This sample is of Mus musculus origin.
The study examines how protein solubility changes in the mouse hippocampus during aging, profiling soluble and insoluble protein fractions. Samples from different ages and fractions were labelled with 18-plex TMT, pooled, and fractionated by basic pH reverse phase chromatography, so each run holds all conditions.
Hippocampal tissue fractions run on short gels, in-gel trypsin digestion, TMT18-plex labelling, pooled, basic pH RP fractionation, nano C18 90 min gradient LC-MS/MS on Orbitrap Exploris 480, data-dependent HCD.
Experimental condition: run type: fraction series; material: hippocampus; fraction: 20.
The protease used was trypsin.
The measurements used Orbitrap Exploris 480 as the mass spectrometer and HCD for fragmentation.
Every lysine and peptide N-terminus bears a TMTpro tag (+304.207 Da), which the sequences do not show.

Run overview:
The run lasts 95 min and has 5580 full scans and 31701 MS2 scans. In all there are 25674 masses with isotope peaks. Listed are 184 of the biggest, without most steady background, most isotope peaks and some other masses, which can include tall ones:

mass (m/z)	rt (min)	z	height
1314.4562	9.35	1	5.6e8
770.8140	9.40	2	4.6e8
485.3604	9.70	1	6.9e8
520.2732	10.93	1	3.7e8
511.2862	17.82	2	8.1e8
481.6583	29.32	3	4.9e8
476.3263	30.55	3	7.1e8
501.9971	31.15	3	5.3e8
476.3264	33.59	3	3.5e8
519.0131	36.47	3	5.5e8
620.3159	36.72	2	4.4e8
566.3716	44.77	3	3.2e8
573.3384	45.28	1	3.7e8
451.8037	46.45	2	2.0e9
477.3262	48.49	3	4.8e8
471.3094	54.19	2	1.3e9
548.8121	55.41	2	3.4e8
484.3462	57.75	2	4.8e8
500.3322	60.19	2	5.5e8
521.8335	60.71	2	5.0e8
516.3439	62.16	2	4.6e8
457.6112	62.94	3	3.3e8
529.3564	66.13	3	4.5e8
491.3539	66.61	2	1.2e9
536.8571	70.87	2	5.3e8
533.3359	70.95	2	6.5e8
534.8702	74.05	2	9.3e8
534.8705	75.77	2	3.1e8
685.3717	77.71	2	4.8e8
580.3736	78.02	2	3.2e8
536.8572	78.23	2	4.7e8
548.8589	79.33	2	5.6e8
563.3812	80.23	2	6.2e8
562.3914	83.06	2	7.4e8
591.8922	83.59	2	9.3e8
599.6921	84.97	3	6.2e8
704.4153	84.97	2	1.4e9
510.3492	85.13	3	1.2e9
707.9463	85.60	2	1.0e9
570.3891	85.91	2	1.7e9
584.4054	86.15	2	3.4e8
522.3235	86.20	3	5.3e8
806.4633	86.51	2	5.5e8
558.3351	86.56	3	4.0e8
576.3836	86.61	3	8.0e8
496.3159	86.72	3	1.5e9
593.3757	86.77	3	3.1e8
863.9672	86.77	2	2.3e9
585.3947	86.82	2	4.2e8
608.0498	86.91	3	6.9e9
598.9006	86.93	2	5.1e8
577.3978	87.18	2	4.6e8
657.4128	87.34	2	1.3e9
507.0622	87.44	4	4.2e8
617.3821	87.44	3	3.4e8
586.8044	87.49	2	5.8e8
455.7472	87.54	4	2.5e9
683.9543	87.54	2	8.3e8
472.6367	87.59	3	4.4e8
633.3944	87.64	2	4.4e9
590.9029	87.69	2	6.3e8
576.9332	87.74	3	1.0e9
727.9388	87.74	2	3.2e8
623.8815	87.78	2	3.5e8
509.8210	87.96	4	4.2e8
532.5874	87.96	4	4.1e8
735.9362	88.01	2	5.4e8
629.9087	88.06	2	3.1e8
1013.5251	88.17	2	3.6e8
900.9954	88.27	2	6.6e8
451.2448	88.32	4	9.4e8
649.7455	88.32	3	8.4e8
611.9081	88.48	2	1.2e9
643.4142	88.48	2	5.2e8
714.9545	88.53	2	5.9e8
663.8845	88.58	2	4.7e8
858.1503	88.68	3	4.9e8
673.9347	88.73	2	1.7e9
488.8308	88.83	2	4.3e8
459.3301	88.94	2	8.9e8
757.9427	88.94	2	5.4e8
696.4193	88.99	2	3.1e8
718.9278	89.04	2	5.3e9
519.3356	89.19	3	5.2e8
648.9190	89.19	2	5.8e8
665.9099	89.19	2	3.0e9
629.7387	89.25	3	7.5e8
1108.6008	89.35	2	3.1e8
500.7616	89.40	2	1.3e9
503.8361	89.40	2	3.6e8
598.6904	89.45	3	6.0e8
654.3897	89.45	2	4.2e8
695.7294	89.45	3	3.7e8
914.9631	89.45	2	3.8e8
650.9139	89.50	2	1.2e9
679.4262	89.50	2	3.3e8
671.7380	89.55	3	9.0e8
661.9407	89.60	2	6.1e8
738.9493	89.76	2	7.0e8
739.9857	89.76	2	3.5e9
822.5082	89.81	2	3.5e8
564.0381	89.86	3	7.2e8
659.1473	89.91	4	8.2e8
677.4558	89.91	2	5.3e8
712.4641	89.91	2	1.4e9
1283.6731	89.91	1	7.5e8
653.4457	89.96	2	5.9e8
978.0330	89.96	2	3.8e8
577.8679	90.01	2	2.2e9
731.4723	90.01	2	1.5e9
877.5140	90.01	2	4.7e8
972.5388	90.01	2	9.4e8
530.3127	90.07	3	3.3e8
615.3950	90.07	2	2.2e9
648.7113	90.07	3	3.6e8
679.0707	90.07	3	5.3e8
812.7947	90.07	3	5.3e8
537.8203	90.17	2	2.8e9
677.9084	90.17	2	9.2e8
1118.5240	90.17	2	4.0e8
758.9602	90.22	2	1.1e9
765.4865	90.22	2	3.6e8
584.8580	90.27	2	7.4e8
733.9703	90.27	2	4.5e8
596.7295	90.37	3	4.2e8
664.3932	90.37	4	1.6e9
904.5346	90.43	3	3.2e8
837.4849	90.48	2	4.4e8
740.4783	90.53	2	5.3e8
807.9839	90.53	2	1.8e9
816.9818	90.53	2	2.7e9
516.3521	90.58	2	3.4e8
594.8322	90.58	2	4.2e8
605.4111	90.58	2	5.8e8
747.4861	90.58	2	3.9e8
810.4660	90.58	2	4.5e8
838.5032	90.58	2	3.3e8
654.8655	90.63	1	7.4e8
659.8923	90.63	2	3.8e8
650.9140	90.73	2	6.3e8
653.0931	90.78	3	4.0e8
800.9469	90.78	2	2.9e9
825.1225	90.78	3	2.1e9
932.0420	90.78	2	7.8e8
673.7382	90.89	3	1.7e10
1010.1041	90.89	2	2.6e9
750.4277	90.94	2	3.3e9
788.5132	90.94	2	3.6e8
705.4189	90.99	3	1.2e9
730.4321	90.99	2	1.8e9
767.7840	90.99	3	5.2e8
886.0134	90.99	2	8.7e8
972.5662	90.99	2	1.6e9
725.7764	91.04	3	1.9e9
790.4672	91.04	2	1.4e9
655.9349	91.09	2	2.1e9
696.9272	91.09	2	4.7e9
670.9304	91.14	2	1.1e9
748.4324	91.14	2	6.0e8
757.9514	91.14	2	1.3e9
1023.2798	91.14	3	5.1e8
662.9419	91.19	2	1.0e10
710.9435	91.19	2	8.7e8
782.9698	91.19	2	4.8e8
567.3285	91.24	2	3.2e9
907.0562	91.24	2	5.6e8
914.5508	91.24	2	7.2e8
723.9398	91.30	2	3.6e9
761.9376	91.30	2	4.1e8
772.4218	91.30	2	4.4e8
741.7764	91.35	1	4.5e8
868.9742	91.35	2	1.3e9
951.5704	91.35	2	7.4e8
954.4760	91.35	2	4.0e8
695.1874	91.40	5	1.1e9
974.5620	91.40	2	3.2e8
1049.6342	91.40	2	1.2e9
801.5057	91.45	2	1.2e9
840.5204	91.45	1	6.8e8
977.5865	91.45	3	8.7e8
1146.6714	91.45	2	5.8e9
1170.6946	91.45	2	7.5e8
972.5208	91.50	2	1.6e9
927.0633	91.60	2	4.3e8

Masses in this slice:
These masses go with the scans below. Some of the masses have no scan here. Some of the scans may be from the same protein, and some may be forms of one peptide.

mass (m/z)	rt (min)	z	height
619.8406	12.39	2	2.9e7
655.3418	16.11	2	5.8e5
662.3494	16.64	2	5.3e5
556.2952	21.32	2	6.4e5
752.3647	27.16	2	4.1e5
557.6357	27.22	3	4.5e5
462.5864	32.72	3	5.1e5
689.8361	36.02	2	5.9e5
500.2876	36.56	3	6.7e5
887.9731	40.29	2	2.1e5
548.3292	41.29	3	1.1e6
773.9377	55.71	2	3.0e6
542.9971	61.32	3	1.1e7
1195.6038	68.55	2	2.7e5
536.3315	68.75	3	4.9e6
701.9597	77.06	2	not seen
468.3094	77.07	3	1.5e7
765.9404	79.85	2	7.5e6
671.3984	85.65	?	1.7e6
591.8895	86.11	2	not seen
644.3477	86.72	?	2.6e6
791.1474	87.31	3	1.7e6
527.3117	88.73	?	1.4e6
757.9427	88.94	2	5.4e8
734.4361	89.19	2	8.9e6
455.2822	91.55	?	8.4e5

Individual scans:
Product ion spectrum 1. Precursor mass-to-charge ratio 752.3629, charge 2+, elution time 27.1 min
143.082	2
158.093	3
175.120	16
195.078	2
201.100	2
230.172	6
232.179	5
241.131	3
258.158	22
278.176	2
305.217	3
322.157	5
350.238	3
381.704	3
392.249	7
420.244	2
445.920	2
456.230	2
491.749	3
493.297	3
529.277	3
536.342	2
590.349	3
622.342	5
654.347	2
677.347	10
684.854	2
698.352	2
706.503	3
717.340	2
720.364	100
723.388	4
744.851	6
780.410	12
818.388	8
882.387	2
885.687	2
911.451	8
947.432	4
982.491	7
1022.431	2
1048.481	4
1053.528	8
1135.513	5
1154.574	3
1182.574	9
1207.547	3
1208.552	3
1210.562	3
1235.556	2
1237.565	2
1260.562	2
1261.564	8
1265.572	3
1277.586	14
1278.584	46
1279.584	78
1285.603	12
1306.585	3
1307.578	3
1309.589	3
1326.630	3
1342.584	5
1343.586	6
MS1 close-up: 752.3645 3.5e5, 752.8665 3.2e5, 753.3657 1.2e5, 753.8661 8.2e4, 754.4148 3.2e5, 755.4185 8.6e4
Interpretation: STETGMAAEM(+15.99)R - high
Protein: Regulating synaptic membrane exocytosis protein 1 (Rims1, Q99NE5)
Peak annotations: y1 175.120, y2 322.157, y8 882.387, b1 392.249, b2 493.297, b3 622.342, b4 723.388, b5 780.410, b6 911.451, b7 982.491, b8 1053.528, b9 1182.574, y1-NH3 158.093, y2-CH4SO 258.158, y5-CH4SO 529.277, y7-CH4SO 717.340, y8-CH4SO 818.388, y9-CH4SO 947.432, y10-CH4SO 1048.481, a9 1154.574, prec-CH4SO^2 720.364, intact tag 305.217

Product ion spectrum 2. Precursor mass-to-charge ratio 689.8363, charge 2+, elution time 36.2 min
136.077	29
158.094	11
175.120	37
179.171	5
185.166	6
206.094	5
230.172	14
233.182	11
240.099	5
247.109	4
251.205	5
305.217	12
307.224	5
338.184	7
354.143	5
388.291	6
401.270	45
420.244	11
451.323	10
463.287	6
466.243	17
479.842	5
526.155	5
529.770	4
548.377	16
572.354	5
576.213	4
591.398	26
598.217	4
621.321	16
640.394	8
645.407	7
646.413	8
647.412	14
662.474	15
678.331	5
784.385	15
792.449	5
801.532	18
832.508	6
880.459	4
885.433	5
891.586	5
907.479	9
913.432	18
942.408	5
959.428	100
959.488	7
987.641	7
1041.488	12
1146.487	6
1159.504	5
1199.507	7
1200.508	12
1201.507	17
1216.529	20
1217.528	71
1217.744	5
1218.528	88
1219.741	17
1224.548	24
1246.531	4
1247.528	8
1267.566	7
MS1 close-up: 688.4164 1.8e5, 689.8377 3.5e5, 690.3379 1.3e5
Interpretation: DGGSYEQYR - high
Protein: Extracellular sulfatase Sulf-2 (Sulf2, Q8CFG0)
Peak annotations: y1 175.120, y2 338.184, y3 466.243, y8 959.428, b1 420.244, b4 621.321, b5 784.385, b6 913.432, b7 1041.488, y1-NH3 158.094, y8-NH3 942.408, a6 885.433, imm. Y 136.077, intact tag 305.217

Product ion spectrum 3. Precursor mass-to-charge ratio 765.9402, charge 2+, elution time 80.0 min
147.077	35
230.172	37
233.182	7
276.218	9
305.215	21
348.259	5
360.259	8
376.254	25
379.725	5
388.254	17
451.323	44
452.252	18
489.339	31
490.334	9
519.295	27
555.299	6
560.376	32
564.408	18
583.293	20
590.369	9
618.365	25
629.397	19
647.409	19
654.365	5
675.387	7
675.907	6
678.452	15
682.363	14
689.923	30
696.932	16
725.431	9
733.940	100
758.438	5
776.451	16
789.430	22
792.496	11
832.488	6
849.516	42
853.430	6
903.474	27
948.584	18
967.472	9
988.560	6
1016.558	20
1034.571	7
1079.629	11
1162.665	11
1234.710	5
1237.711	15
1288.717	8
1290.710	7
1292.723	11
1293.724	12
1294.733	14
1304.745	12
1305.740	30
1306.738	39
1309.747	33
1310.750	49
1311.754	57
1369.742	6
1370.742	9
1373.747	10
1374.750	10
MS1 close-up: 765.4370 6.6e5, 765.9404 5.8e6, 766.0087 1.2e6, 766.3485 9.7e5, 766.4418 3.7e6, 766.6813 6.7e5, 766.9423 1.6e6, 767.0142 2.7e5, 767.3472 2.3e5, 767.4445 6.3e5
Interpretation: M(+15.99)MVGNNLK - high
Protein: Calcineurin subunit B type 1 (Ppp3r1, Q63810) (or a close relative)
Peak annotations: y1 451.323, y2 564.408, y3 678.452, y4 792.496, y5 849.516, y6 948.584, y7 1079.629, b1 452.252, b2 583.293, b3 682.363, b5 853.430, b6 967.472, y5-NH3 832.488, b2-CH4SO 519.295, b3-CH4SO 618.365, b4-CH4SO 675.387, b5-CH4SO 789.430, b6-CH4SO 903.474, b7-CH4SO 1016.558, a2 555.299, a3 654.365, prec-CH4SO^2 733.940, intact tag 305.215

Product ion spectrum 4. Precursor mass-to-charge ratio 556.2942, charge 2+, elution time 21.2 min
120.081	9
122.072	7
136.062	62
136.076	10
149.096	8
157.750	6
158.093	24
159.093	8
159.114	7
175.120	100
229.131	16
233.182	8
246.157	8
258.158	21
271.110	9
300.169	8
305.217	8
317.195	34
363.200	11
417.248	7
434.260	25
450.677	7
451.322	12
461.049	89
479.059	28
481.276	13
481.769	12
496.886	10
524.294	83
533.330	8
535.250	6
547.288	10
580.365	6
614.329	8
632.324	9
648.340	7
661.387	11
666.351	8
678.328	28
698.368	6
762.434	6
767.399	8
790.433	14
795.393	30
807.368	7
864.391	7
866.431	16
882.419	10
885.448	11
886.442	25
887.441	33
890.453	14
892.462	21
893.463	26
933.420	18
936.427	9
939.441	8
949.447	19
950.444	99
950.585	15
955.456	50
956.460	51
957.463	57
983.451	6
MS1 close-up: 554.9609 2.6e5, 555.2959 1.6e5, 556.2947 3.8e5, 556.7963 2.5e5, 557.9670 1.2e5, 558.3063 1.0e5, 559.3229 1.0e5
Interpretation: EMTEAAR - high
Protein: Activating signal cointegrator 1 complex subunit 3 (Ascc3, E9PZJ8)
Peak annotations: y1 175.120, y2 246.157, y3 317.195, y5 547.288, y6 678.328, b1 434.260, b3 666.351, b4 795.393, b5 866.431, y1-NH3 158.093, y2-NH3 229.131, y3-NH3 300.169, b3-H2O 648.340, a4 767.399, intact tag 305.217

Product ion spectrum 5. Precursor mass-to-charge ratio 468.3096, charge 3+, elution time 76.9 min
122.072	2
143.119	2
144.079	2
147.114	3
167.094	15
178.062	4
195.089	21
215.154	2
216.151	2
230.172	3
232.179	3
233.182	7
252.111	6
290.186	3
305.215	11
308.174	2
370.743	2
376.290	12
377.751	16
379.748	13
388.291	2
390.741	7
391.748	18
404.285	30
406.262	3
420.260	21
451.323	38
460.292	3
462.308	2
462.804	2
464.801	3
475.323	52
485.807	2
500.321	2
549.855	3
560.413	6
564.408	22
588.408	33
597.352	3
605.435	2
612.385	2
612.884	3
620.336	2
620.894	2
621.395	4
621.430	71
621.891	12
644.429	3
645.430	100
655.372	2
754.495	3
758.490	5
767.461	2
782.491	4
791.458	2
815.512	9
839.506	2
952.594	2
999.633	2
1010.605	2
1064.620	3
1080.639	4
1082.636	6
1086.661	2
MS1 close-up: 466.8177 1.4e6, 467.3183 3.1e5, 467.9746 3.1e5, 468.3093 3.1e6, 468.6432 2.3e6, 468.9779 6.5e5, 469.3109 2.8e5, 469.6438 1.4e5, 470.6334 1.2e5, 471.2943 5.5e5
Interpretation: VALGHGLK - high
Protein: FACT complex subunit SSRP1 (Ssrp1, Q08943)
Peak annotations: y1 451.323, y2 564.408, y3 621.430, y4 758.490, y4^2 379.748, y5 815.512, y6^2 464.801, y7 999.633, y7^2 500.321, b1 404.285, b2 475.323, b3 588.408, b4 645.430, b5 782.491, b5^2 391.748, b6 839.506, b6^2 420.260, b7 952.594, a1 376.290, a3 560.413, a5 754.495, prec-H2O^3 462.308, internal-GH-CO 167.094, internal-GH 195.089, internal-GHG 252.111, internal-LGH 308.174, intact tag 305.215

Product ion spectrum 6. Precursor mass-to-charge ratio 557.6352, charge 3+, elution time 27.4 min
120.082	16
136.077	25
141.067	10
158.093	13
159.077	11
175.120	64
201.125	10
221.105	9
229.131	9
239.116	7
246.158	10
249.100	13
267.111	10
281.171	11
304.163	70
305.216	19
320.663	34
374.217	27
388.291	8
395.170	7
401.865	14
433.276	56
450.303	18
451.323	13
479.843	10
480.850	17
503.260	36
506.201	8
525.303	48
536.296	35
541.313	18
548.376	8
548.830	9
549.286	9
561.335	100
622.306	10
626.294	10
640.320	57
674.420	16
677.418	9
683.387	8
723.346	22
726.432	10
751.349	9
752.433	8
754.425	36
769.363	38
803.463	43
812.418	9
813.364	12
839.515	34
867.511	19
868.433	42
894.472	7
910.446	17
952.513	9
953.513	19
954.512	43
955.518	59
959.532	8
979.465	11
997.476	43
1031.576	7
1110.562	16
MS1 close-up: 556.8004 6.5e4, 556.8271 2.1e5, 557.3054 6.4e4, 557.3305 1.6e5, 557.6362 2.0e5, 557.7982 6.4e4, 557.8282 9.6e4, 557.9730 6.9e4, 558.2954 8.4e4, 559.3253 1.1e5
Interpretation: QQLEVEHEQAR - high
Protein: Peripheral-type benzodiazepine receptor-associated protein 1 (Tspoap1, Q7TNF8)
Peak annotations: y1 175.120, y2 246.158, y3 374.217, y4 503.260, y5 640.320, y5^2 320.663, y6 769.363, y7 868.433, y8 997.476, y9 1110.562, b1 433.276, b2 561.335, b3 674.420, b4 803.463, b6 1031.576, y1-NH3 158.093, y2-NH3 229.131, y5-H2O 622.306, y6-H2O 751.349, y8-H2O 979.465, internal-EH-CO 239.116, internal-EH-H2O 249.100, internal-EH 267.111, internal-HEQ 395.170, intact tag 305.216

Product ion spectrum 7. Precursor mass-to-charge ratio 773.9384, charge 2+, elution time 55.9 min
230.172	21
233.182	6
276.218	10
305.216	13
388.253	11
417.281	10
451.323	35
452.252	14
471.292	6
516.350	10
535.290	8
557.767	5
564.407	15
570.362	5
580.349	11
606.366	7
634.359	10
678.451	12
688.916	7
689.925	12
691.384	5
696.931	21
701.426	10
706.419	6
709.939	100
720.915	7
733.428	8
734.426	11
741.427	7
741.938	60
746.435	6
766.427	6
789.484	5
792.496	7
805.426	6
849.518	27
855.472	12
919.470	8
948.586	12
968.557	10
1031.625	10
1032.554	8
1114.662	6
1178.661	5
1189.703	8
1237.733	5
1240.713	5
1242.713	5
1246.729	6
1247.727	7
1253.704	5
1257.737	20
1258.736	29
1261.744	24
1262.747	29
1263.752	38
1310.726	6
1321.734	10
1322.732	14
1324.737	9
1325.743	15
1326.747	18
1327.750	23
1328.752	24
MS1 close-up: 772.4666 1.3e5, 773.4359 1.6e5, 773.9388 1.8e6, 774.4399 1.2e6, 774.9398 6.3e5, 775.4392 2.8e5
Relative to scan 3, the neutral mass is about 16.00 Da heavier. Recurring here: scan 3's b1, y1, y2, y3, y4, y5 and y6.
Interpretation: M(+15.99)M(+15.99)VGNNLK - fairly high
Protein: Calcineurin subunit B type 1 (Ppp3r1, Q63810) (or a close relative)
Peak annotations: y1 451.323, y2 564.407, y3 678.451, y4 792.496, y5 849.518, y6 948.586, b1 452.252, y7-CH4SO 1031.625, b2-CH4SO 535.290, b3-CH4SO 634.359, b4-CH4SO 691.384, b5-CH4SO 805.426, b6-CH4SO 919.470, b7-CH4SO 1032.554, prec-CH4SO^2 741.938, intact tag 305.216

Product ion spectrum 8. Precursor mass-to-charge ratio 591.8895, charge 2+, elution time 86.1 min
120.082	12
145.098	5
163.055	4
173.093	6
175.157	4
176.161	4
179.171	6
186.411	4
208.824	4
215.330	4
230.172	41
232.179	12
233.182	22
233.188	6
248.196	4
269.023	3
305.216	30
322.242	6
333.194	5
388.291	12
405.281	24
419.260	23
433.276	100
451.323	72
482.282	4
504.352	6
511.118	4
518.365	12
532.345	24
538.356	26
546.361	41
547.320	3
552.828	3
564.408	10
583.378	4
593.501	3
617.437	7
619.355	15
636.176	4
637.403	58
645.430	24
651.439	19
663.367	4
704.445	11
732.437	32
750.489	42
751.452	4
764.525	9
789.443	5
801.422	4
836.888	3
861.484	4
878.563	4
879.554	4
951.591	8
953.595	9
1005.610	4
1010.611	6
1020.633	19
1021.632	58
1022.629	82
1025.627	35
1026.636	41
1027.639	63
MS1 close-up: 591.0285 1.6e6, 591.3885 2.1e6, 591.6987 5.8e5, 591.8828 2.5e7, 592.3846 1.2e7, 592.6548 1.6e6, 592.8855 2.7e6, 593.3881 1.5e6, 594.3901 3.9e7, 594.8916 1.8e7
Interpretation: QLVLLHR - medium
Protein: Isoform 3 of Patatin-like phospholipase domain-containing protein 6 (Pnpla6, Q3TRM4-3) (or a close relative), if the peptide is right
Peak annotations: y4 538.356, y5 637.403, y6 750.489, b1 433.276, b2 546.361, b3 645.430, a1 405.281, a2 518.365, a3 617.437, prec-NH3^2 583.378, intact tag 305.216

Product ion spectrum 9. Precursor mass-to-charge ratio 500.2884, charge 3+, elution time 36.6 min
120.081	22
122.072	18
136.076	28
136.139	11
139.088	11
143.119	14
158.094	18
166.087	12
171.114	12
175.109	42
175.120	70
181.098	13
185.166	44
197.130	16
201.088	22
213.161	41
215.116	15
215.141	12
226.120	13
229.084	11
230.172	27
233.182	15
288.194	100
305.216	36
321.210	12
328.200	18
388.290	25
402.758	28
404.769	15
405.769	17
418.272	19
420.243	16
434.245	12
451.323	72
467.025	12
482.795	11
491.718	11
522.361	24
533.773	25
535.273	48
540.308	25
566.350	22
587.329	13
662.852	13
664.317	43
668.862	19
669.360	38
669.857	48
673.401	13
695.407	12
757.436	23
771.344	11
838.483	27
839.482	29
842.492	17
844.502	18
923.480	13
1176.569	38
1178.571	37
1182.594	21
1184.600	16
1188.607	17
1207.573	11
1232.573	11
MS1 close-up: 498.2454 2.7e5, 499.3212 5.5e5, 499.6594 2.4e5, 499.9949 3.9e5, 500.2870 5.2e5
Interpretation: DDEIRDK - medium
Protein: Mechanosensitive cation channel TMEM63B (Tmem63b, Q3TWI9), if the peptide is right
Peak annotations: y1 451.323, y2 566.350, y4^2 418.272, y5^2 482.795, y6^2 540.308, b1 420.243, b2 535.273, b3 664.317, intact tag 305.216

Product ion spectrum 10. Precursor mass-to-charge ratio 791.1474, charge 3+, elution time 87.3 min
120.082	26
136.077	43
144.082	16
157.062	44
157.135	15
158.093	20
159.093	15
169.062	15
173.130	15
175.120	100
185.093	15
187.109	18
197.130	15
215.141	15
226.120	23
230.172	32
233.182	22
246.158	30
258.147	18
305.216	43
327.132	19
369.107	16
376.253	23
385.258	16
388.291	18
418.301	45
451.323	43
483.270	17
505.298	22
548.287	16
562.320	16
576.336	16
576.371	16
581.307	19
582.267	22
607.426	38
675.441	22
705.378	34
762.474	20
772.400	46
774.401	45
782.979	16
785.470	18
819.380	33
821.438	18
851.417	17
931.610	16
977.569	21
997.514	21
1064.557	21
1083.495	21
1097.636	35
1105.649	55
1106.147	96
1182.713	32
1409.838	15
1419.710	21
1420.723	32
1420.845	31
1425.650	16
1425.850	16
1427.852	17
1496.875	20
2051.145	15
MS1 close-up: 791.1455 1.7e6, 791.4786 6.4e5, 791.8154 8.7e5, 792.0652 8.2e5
Interpretation: LTGVSISQVNHNKPLR - high
Protein: Flotillin-1 (Flot1, O08917)
Peak annotations: y1 175.120, y3 385.258, y5 931.610, y7 1182.713, y9 1409.838, y10 1496.875, y15^2 977.569, b1 418.301, b3 576.371, b4 675.441, b5 762.474, y1-NH3 158.093, prec-NH3^3 785.470, internal-TGV 258.147, intact tag 305.216

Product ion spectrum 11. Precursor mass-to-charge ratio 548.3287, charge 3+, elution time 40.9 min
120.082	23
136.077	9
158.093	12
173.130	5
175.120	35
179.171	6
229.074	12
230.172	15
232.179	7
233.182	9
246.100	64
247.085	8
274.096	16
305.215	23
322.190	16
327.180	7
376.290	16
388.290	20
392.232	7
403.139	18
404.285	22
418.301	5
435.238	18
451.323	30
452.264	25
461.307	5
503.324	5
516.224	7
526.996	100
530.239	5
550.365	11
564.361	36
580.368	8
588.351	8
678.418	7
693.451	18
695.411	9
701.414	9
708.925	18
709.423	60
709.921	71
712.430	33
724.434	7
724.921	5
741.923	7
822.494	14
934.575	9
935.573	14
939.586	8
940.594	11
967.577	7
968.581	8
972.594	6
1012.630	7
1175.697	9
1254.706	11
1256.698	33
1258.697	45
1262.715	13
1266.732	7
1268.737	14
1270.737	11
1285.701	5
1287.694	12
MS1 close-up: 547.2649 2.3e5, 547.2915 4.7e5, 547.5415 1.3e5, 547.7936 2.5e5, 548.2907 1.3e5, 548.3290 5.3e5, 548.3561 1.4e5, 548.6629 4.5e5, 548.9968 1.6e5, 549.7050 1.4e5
Interpretation: VYQKPPM(+15.99)R - fairly high
Protein: Catenin delta-2 (Ctnnd2, O35927)
Peak annotations: y1 175.120, b1 404.285, b3 695.411, b4^2 564.361, y1-NH3 158.093, y4-CH4SO 452.264, a1 376.290, prec-CH4SO^3 526.996, imm. Y 136.077, intact tag 305.215

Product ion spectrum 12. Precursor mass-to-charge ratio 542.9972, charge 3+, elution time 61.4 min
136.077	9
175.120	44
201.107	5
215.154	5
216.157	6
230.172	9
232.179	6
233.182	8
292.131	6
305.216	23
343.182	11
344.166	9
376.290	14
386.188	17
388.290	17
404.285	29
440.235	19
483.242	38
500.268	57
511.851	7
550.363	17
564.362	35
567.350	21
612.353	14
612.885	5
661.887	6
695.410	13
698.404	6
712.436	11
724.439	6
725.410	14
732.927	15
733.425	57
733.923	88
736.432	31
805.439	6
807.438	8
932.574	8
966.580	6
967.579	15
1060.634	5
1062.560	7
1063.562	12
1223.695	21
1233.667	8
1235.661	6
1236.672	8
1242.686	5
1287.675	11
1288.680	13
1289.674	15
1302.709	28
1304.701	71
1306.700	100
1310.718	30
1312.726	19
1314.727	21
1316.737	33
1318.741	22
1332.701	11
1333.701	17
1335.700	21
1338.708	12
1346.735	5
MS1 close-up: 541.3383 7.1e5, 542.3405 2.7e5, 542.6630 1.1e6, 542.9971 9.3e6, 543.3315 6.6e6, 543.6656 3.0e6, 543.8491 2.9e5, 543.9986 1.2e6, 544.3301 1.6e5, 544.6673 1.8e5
Relative to scan 11, this peptide measures about 15.99 Da lighter. Recurring here: scan 11's b1, b3, b4^2 and y1.
Interpretation: VYQKPPMR - high
Protein: Catenin delta-2 (Ctnnd2, O35927)
Peak annotations: y1 175.120, y4 500.268, y5 932.574, y6 1060.634, y7 1223.695, y7^2 612.353, b1 404.285, b2 567.350, b3 695.410, b4^2 564.362, b5^2 612.885, y3-NH3 386.188, y4-NH3 483.242, a1 376.290, internal-YQK 724.439, imm. Y 136.077, intact tag 305.216

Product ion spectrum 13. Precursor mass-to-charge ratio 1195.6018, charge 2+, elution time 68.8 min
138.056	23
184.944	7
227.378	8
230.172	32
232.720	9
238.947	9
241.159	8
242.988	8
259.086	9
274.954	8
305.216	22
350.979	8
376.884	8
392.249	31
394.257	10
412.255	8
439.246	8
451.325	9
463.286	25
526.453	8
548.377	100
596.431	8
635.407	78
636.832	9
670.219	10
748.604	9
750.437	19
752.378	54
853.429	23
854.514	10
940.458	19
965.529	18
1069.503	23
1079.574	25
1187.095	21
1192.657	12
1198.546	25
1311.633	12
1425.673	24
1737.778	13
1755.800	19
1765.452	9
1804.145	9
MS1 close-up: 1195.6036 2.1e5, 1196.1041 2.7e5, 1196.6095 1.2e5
Interpretation: SASSDTSEELNSQDSPK - high
Protein: Na(+)/H(+) exchange regulatory cofactor NHE-RF1 (Nherf1, P70441)
Peak annotations: y1 451.325, y2 548.377, y3 635.407, y4 750.437, y6 965.529, y7 1079.574, y8 1192.657, b1 392.249, b2 463.286, b5 752.378, b6 853.429, b7 940.458, b8 1069.503, b9 1198.546, b10 1311.633, b11 1425.673, b14 1755.800, b14-H2O 1737.778, prec-NH3^2 1187.095, intact tag 305.216

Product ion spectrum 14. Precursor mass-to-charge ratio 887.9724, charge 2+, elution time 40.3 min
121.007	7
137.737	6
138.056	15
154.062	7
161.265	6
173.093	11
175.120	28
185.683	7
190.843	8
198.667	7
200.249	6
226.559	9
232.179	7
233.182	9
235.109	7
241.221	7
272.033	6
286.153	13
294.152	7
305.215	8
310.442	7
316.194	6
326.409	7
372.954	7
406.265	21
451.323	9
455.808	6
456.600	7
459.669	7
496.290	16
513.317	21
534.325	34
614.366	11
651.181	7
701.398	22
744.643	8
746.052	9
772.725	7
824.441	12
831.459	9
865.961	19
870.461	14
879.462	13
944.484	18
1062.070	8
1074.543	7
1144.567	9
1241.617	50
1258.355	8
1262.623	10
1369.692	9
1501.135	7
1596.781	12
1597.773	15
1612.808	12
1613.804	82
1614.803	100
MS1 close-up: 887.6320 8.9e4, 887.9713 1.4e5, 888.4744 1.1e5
Interpretation: TQPAENESTPIQR - high
Protein: Bromodomain-containing protein 9 (Brd9, Q3UQU0)
Peak annotations: y1 175.120, y4 513.317, y5 614.366, y6 701.398, y8 944.484, y10 1144.567, y11 1241.617, y12 1369.692, b1 406.265, b2 534.325, b5 831.459, b7 1074.543, b9 1262.623, y2-NH3 286.153, y4-NH3 496.290, prec-NH3^2 879.462, intact tag 305.215

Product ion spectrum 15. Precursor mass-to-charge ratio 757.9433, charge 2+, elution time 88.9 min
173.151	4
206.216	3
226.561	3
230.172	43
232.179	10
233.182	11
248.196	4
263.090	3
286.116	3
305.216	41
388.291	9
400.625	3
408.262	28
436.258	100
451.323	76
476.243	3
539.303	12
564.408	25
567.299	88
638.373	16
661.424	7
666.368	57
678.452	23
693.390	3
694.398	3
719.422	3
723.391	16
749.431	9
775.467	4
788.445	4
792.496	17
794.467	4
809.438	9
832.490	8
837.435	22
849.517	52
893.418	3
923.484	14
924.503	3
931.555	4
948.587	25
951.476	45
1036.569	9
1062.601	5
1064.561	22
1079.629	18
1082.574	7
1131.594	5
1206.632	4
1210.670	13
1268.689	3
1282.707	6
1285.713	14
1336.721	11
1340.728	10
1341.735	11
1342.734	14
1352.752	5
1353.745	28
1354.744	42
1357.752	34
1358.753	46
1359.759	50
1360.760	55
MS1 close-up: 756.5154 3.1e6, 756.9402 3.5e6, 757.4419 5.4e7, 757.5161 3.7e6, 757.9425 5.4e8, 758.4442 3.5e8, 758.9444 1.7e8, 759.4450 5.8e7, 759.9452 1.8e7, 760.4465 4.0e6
Compared with scan 3, the neutral mass is about 15.99 Da lighter. Shared peaks include that scan's y1, y2, y3, y4, y5, y6 and y7. Shifted by that mass: scan 3's b1 to 436.258, b2 to 567.299, b3 to 666.368, b5 to 837.435, b6 to 951.476.
Interpretation: MMVGNNLK - high
Protein: Calcineurin subunit B type 1 (Ppp3r1, Q63810) (or a close relative)
Peak annotations: y1 451.323, y2 564.408, y3 678.452, y4 792.496, y5 849.517, y6 948.587, y7 1079.629, b1 436.258, b2 567.299, b3 666.368, b4 723.391, b5 837.435, b6 951.476, b7 1064.561, y3-NH3 661.424, y4-NH3 775.467, y5-NH3 832.490, y6-NH3 931.555, y7-NH3 1062.601, a1 408.262, a2 539.303, a3 638.373, a5 809.438, a6 923.484, a7 1036.569, prec-NH3^2 749.431, internal-GNN 286.116, intact tag 305.216

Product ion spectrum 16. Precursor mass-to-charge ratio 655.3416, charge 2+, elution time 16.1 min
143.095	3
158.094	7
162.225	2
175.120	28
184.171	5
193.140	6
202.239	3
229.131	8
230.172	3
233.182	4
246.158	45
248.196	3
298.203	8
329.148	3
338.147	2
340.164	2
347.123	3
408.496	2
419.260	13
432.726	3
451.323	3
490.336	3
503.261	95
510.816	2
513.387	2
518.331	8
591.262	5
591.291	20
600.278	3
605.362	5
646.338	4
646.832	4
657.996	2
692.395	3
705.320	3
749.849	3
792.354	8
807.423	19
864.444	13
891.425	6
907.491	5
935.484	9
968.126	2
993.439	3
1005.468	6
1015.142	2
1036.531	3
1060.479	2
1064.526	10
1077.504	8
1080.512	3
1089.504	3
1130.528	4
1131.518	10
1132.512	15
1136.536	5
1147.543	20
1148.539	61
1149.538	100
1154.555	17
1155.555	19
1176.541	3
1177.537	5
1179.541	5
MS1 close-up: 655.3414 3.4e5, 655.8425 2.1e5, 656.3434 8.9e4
Interpretation: NVSSDGAEAR - high
Protein: Splicing regulator ARVCF (Arvcf, P98203)
Peak annotations: y1 175.120, y2 246.158, y5 503.261, y7 705.320, y8 792.354, y9 891.425, b1 419.260, b2 518.331, b3 605.362, b4 692.395, b5 807.423, b6 864.444, b7 935.484, b8 1064.526, y1-NH3 158.094, y2-NH3 229.131, y6-H2O 600.278, a2 490.336, a7 907.491, a8 1036.531, prec-H2O^2 646.338, prec-NH3^2 646.832, internal-GAEA 329.148, internal-SSDG 347.123

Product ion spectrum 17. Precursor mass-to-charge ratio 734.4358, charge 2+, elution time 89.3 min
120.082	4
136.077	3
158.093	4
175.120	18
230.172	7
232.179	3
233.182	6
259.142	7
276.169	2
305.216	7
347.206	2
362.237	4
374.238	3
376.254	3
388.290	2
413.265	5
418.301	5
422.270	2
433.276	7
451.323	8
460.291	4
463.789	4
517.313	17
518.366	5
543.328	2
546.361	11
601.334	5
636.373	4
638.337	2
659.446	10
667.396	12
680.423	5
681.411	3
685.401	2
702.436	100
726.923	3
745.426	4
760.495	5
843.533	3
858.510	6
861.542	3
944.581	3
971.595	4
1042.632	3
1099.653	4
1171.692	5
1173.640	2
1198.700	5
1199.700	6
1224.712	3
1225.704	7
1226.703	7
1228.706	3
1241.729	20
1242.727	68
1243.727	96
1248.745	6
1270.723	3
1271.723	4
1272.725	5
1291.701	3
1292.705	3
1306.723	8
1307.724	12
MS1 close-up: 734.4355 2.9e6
Interpretation: GAILTTM(+15.99)LATR - fairly high
Protein: Calcium/calmodulin-dependent protein kinase type II subunit alpha (Camk2a, P11798) (or a close relative)
Peak annotations: y1 175.120, y2 276.169, y3 347.206, y4 460.291, b1 362.237, b2 433.276, b3 546.361, b4 659.446, b5 760.495, b6 861.542, y1-NH3 158.093, y2-NH3 259.142, y5-CH4SO 543.328, y7-CH4SO 745.426, y8-CH4SO 858.510, y9-CH4SO 971.595, y10-CH4SO 1042.632, b6-H2O 843.533, b7-CH4SO 944.581, a3 518.366, prec-CH4SO^2 702.436, intact tag 305.216

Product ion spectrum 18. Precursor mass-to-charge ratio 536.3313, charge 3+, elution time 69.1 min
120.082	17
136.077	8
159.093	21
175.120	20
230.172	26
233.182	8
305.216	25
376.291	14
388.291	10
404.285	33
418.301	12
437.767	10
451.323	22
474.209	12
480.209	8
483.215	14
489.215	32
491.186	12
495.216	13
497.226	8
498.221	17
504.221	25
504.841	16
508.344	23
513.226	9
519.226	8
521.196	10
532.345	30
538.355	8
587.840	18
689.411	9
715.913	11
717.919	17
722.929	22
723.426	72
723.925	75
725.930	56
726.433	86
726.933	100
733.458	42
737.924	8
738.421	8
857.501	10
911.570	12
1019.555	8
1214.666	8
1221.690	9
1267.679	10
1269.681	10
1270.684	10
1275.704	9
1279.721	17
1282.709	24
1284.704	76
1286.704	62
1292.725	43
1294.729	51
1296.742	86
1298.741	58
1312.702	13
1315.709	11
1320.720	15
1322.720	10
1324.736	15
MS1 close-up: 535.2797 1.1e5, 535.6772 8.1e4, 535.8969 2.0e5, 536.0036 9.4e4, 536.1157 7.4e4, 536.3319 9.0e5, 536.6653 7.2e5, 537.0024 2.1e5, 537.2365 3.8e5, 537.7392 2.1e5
Interpretation: VQWRPQGK - fairly high
Protein: Neural cell adhesion molecule L1 (L1cam, P11627)
Peak annotations: y1 451.323, y2 508.344, y4 733.458, b1 404.285, b2 532.345, b4^2 437.767, b4-NH3 857.501, a1 376.291, imm. W 159.093, intact tag 305.216

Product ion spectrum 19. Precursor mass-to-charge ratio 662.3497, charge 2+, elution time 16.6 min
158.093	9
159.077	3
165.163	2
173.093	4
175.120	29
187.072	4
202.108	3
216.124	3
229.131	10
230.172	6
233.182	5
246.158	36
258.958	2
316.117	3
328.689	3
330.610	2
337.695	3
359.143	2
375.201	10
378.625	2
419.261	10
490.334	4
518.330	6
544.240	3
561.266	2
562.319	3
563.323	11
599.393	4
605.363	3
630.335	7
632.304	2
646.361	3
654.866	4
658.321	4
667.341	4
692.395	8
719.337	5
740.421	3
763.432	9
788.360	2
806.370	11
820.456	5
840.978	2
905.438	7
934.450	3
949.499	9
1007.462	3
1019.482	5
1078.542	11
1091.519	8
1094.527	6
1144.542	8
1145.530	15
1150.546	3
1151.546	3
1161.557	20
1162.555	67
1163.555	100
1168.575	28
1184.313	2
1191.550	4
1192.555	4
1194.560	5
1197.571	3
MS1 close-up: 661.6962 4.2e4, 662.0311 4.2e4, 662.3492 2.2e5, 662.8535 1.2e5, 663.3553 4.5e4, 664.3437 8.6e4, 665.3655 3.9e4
Interpretation: NVSSAGEEAR - high
Protein: Catenin delta-2 (Ctnnd2, O35927)
Peak annotations: y1 175.120, y2 246.158, y3 375.201, y5 561.266, y6 632.304, y7 719.337, y8 806.370, y9 905.438, b1 419.261, b2 518.330, b3 605.363, b4 692.395, b5 763.432, b6 820.456, b7 949.499, b8 1078.542, y1-NH3 158.093, y2-NH3 229.131, y5-NH3 544.240, y8-H2O 788.360, a2 490.334, internal-GEE 316.117

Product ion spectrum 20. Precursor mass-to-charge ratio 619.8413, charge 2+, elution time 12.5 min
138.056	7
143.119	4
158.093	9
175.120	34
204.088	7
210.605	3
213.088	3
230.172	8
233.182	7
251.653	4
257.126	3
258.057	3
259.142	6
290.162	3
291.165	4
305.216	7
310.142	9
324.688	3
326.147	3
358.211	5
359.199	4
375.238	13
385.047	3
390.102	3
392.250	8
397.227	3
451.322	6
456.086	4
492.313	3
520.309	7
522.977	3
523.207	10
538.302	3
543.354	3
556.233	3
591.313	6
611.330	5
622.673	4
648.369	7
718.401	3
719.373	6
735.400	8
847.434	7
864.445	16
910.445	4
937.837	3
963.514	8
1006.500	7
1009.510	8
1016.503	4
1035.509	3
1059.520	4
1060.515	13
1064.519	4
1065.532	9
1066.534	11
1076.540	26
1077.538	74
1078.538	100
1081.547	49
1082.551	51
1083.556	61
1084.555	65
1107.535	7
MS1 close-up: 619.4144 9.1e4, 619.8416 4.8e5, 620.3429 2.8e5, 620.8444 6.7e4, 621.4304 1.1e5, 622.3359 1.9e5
Interpretation: SQQSEVTR - high
Protein: SH3 domain-binding glutamic acid-rich-like protein 3 (Sh3bgrl3, Q91VW3)
Peak annotations: y1 175.120, y3 375.238, y5 591.313, y6 719.373, y7 847.434, b1 392.250, b2 520.309, b3 648.369, b4 735.400, b5 864.445, b6 963.514, y1-NH3 158.093, y2-NH3 259.142, y3-NH3 358.211, a2 492.313, prec-NH3^2 611.330, intact tag 305.216

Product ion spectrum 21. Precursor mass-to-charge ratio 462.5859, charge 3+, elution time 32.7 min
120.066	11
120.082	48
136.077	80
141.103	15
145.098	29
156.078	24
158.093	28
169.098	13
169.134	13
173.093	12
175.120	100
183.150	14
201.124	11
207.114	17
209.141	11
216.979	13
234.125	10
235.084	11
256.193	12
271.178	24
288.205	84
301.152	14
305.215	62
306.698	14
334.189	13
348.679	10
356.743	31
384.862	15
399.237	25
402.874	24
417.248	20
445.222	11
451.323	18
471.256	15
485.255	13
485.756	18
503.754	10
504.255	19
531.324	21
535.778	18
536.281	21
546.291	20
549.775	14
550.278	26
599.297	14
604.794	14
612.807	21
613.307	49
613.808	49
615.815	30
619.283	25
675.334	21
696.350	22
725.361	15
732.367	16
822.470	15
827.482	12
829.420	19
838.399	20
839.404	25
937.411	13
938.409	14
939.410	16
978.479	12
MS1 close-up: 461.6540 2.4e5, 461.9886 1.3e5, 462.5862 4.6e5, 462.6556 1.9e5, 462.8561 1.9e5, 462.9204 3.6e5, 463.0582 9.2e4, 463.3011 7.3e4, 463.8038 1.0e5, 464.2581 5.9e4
Interpretation: SRYEEELR - high
Protein: Nuclear receptor corepressor 1 (Ncor1, Q60974)
Peak annotations: y1 175.120, y2 288.205, y3 417.248, y4 546.291, y5 675.334, y6 838.399, b5^2 485.255, b6^2 549.775, y1-NH3 158.093, y2-NH3 271.178, y3-H2O 399.237, b2-NH3 531.324, imm. Y 136.077, intact tag 305.215

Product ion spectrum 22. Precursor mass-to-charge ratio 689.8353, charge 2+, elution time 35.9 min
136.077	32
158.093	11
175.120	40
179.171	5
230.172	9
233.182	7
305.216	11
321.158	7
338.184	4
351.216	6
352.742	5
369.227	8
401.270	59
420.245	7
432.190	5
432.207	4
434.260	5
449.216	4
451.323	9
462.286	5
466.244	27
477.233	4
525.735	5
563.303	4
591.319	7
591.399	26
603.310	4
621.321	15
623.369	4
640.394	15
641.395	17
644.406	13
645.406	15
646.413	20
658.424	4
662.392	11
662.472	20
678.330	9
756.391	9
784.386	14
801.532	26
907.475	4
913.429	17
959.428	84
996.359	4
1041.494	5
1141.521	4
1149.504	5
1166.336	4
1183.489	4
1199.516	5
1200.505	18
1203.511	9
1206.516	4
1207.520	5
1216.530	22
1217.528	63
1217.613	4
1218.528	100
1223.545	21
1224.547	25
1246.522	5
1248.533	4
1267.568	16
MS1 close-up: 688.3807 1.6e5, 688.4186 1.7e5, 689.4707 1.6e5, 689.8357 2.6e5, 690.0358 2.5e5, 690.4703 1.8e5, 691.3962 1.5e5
Same precursor as scan 2 and at about the same time. Recurring here: that scan's b4, b5, b6, b7, y1, y2, y3 and y8.
Interpretation: DGGSYEQYR - high
Protein: Extracellular sulfatase Sulf-2 (Sulf2, Q8CFG0)
Peak annotations: y1 175.120, y2 338.184, y3 466.244, y8 959.428, b1 420.245, b4 621.321, b5 784.386, b6 913.429, b7 1041.494, y1-NH3 158.093, y2-NH3 321.158, y3-NH3 449.216, b4-H2O 603.310, a5 756.391, imm. Y 136.077, intact tag 305.216

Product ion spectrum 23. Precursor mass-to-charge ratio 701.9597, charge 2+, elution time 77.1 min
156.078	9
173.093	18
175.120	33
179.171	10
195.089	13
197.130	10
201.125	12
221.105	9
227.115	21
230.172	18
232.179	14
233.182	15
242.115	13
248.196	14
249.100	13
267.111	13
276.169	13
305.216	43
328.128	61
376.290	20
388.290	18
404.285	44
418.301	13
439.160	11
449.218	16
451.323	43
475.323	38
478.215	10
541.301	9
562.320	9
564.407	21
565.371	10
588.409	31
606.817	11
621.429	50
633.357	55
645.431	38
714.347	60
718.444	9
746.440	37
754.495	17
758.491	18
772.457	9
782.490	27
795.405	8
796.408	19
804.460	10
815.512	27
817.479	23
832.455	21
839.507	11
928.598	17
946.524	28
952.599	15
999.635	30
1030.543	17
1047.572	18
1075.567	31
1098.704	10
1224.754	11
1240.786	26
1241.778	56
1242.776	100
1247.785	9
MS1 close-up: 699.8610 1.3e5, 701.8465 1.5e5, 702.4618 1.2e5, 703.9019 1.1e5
Same neutral mass as scan 5, in a different charge state and at about the same time. The peaks in common include scan 5's b6, b7, y1, y2, y3, y4, y5 and y7.
Interpretation: VALGHGLK - high
Protein: FACT complex subunit SSRP1 (Ssrp1, Q08943)
Peak annotations: y1 451.323, y2 564.407, y3 621.429, y4 758.491, y5 815.512, y6 928.598, y7 999.635, b1 404.285, b2 475.323, b3 588.409, b4 645.431, b5 782.490, b6 839.507, b7 952.599, a1 376.290, a5 754.495, intact tag 305.216

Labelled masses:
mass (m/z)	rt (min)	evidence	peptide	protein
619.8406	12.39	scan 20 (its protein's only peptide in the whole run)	SQQSEVTR	Sh3bgrl3 (rests on one peptide)
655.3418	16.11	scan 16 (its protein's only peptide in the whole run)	NVSSDGAEAR	Arvcf (rests on one peptide)
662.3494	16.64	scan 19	NVSSAGEEAR	Ctnnd2
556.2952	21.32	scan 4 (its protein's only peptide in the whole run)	EMTEAAR	Ascc3 (rests on one peptide)
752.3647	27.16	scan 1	STETGMAAEM(+15.99)R	Rims1
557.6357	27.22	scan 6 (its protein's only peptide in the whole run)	QQLEVEHEQAR	Tspoap1 (rests on one peptide)
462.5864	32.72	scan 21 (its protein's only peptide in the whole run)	SRYEEELR	Ncor1 (rests on one peptide)
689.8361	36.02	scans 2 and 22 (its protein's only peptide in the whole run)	DGGSYEQYR	Sulf2 (rests on one peptide)
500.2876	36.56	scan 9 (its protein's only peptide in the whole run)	DDEIRDK (uncertain)	Tmem63b, if the peptide is right (rests on one peptide)
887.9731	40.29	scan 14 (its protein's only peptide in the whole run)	TQPAENESTPIQR	Brd9 (rests on one peptide)
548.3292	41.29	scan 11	VYQKPPM(+15.99)R	Ctnnd2
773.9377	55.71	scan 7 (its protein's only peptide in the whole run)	M(+15.99)M(+15.99)VGNNLK	Ppp3r1 (or a close relative) (rests on one peptide)
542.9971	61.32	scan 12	VYQKPPMR	Ctnnd2
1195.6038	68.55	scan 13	SASSDTSEELNSQDSPK	Nherf1
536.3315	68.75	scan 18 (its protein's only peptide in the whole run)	VQWRPQGK	L1cam (rests on one peptide)
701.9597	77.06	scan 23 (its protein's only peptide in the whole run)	VALGHGLK	Ssrp1 (rests on one peptide)
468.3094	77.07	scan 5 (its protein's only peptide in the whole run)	VALGHGLK	Ssrp1 (rests on one peptide)
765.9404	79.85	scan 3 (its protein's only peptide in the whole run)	M(+15.99)MVGNNLK	Ppp3r1 (or a close relative) (rests on one peptide)
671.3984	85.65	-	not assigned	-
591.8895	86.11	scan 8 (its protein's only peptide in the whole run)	QLVLLHR (uncertain)	Pnpla6 (or a close relative), if the peptide is right (rests on one peptide)
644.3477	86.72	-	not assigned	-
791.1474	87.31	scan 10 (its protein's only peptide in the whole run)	LTGVSISQVNHNKPLR	Flot1 (rests on one peptide)
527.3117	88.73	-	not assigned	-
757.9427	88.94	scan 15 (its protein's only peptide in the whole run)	MMVGNNLK	Ppp3r1 (or a close relative) (rests on one peptide)
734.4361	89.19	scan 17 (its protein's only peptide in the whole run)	GAILTTM(+15.99)LATR	Camk2a (or a close relative) (rests on one peptide)
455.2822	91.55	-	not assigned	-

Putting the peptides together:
- Scans 11, 12 and 19: 2 peptides of Catenin delta-2 (Ctnnd2, O35927). These scans cover residues 425-432 and 718-727 of its 1247 residues.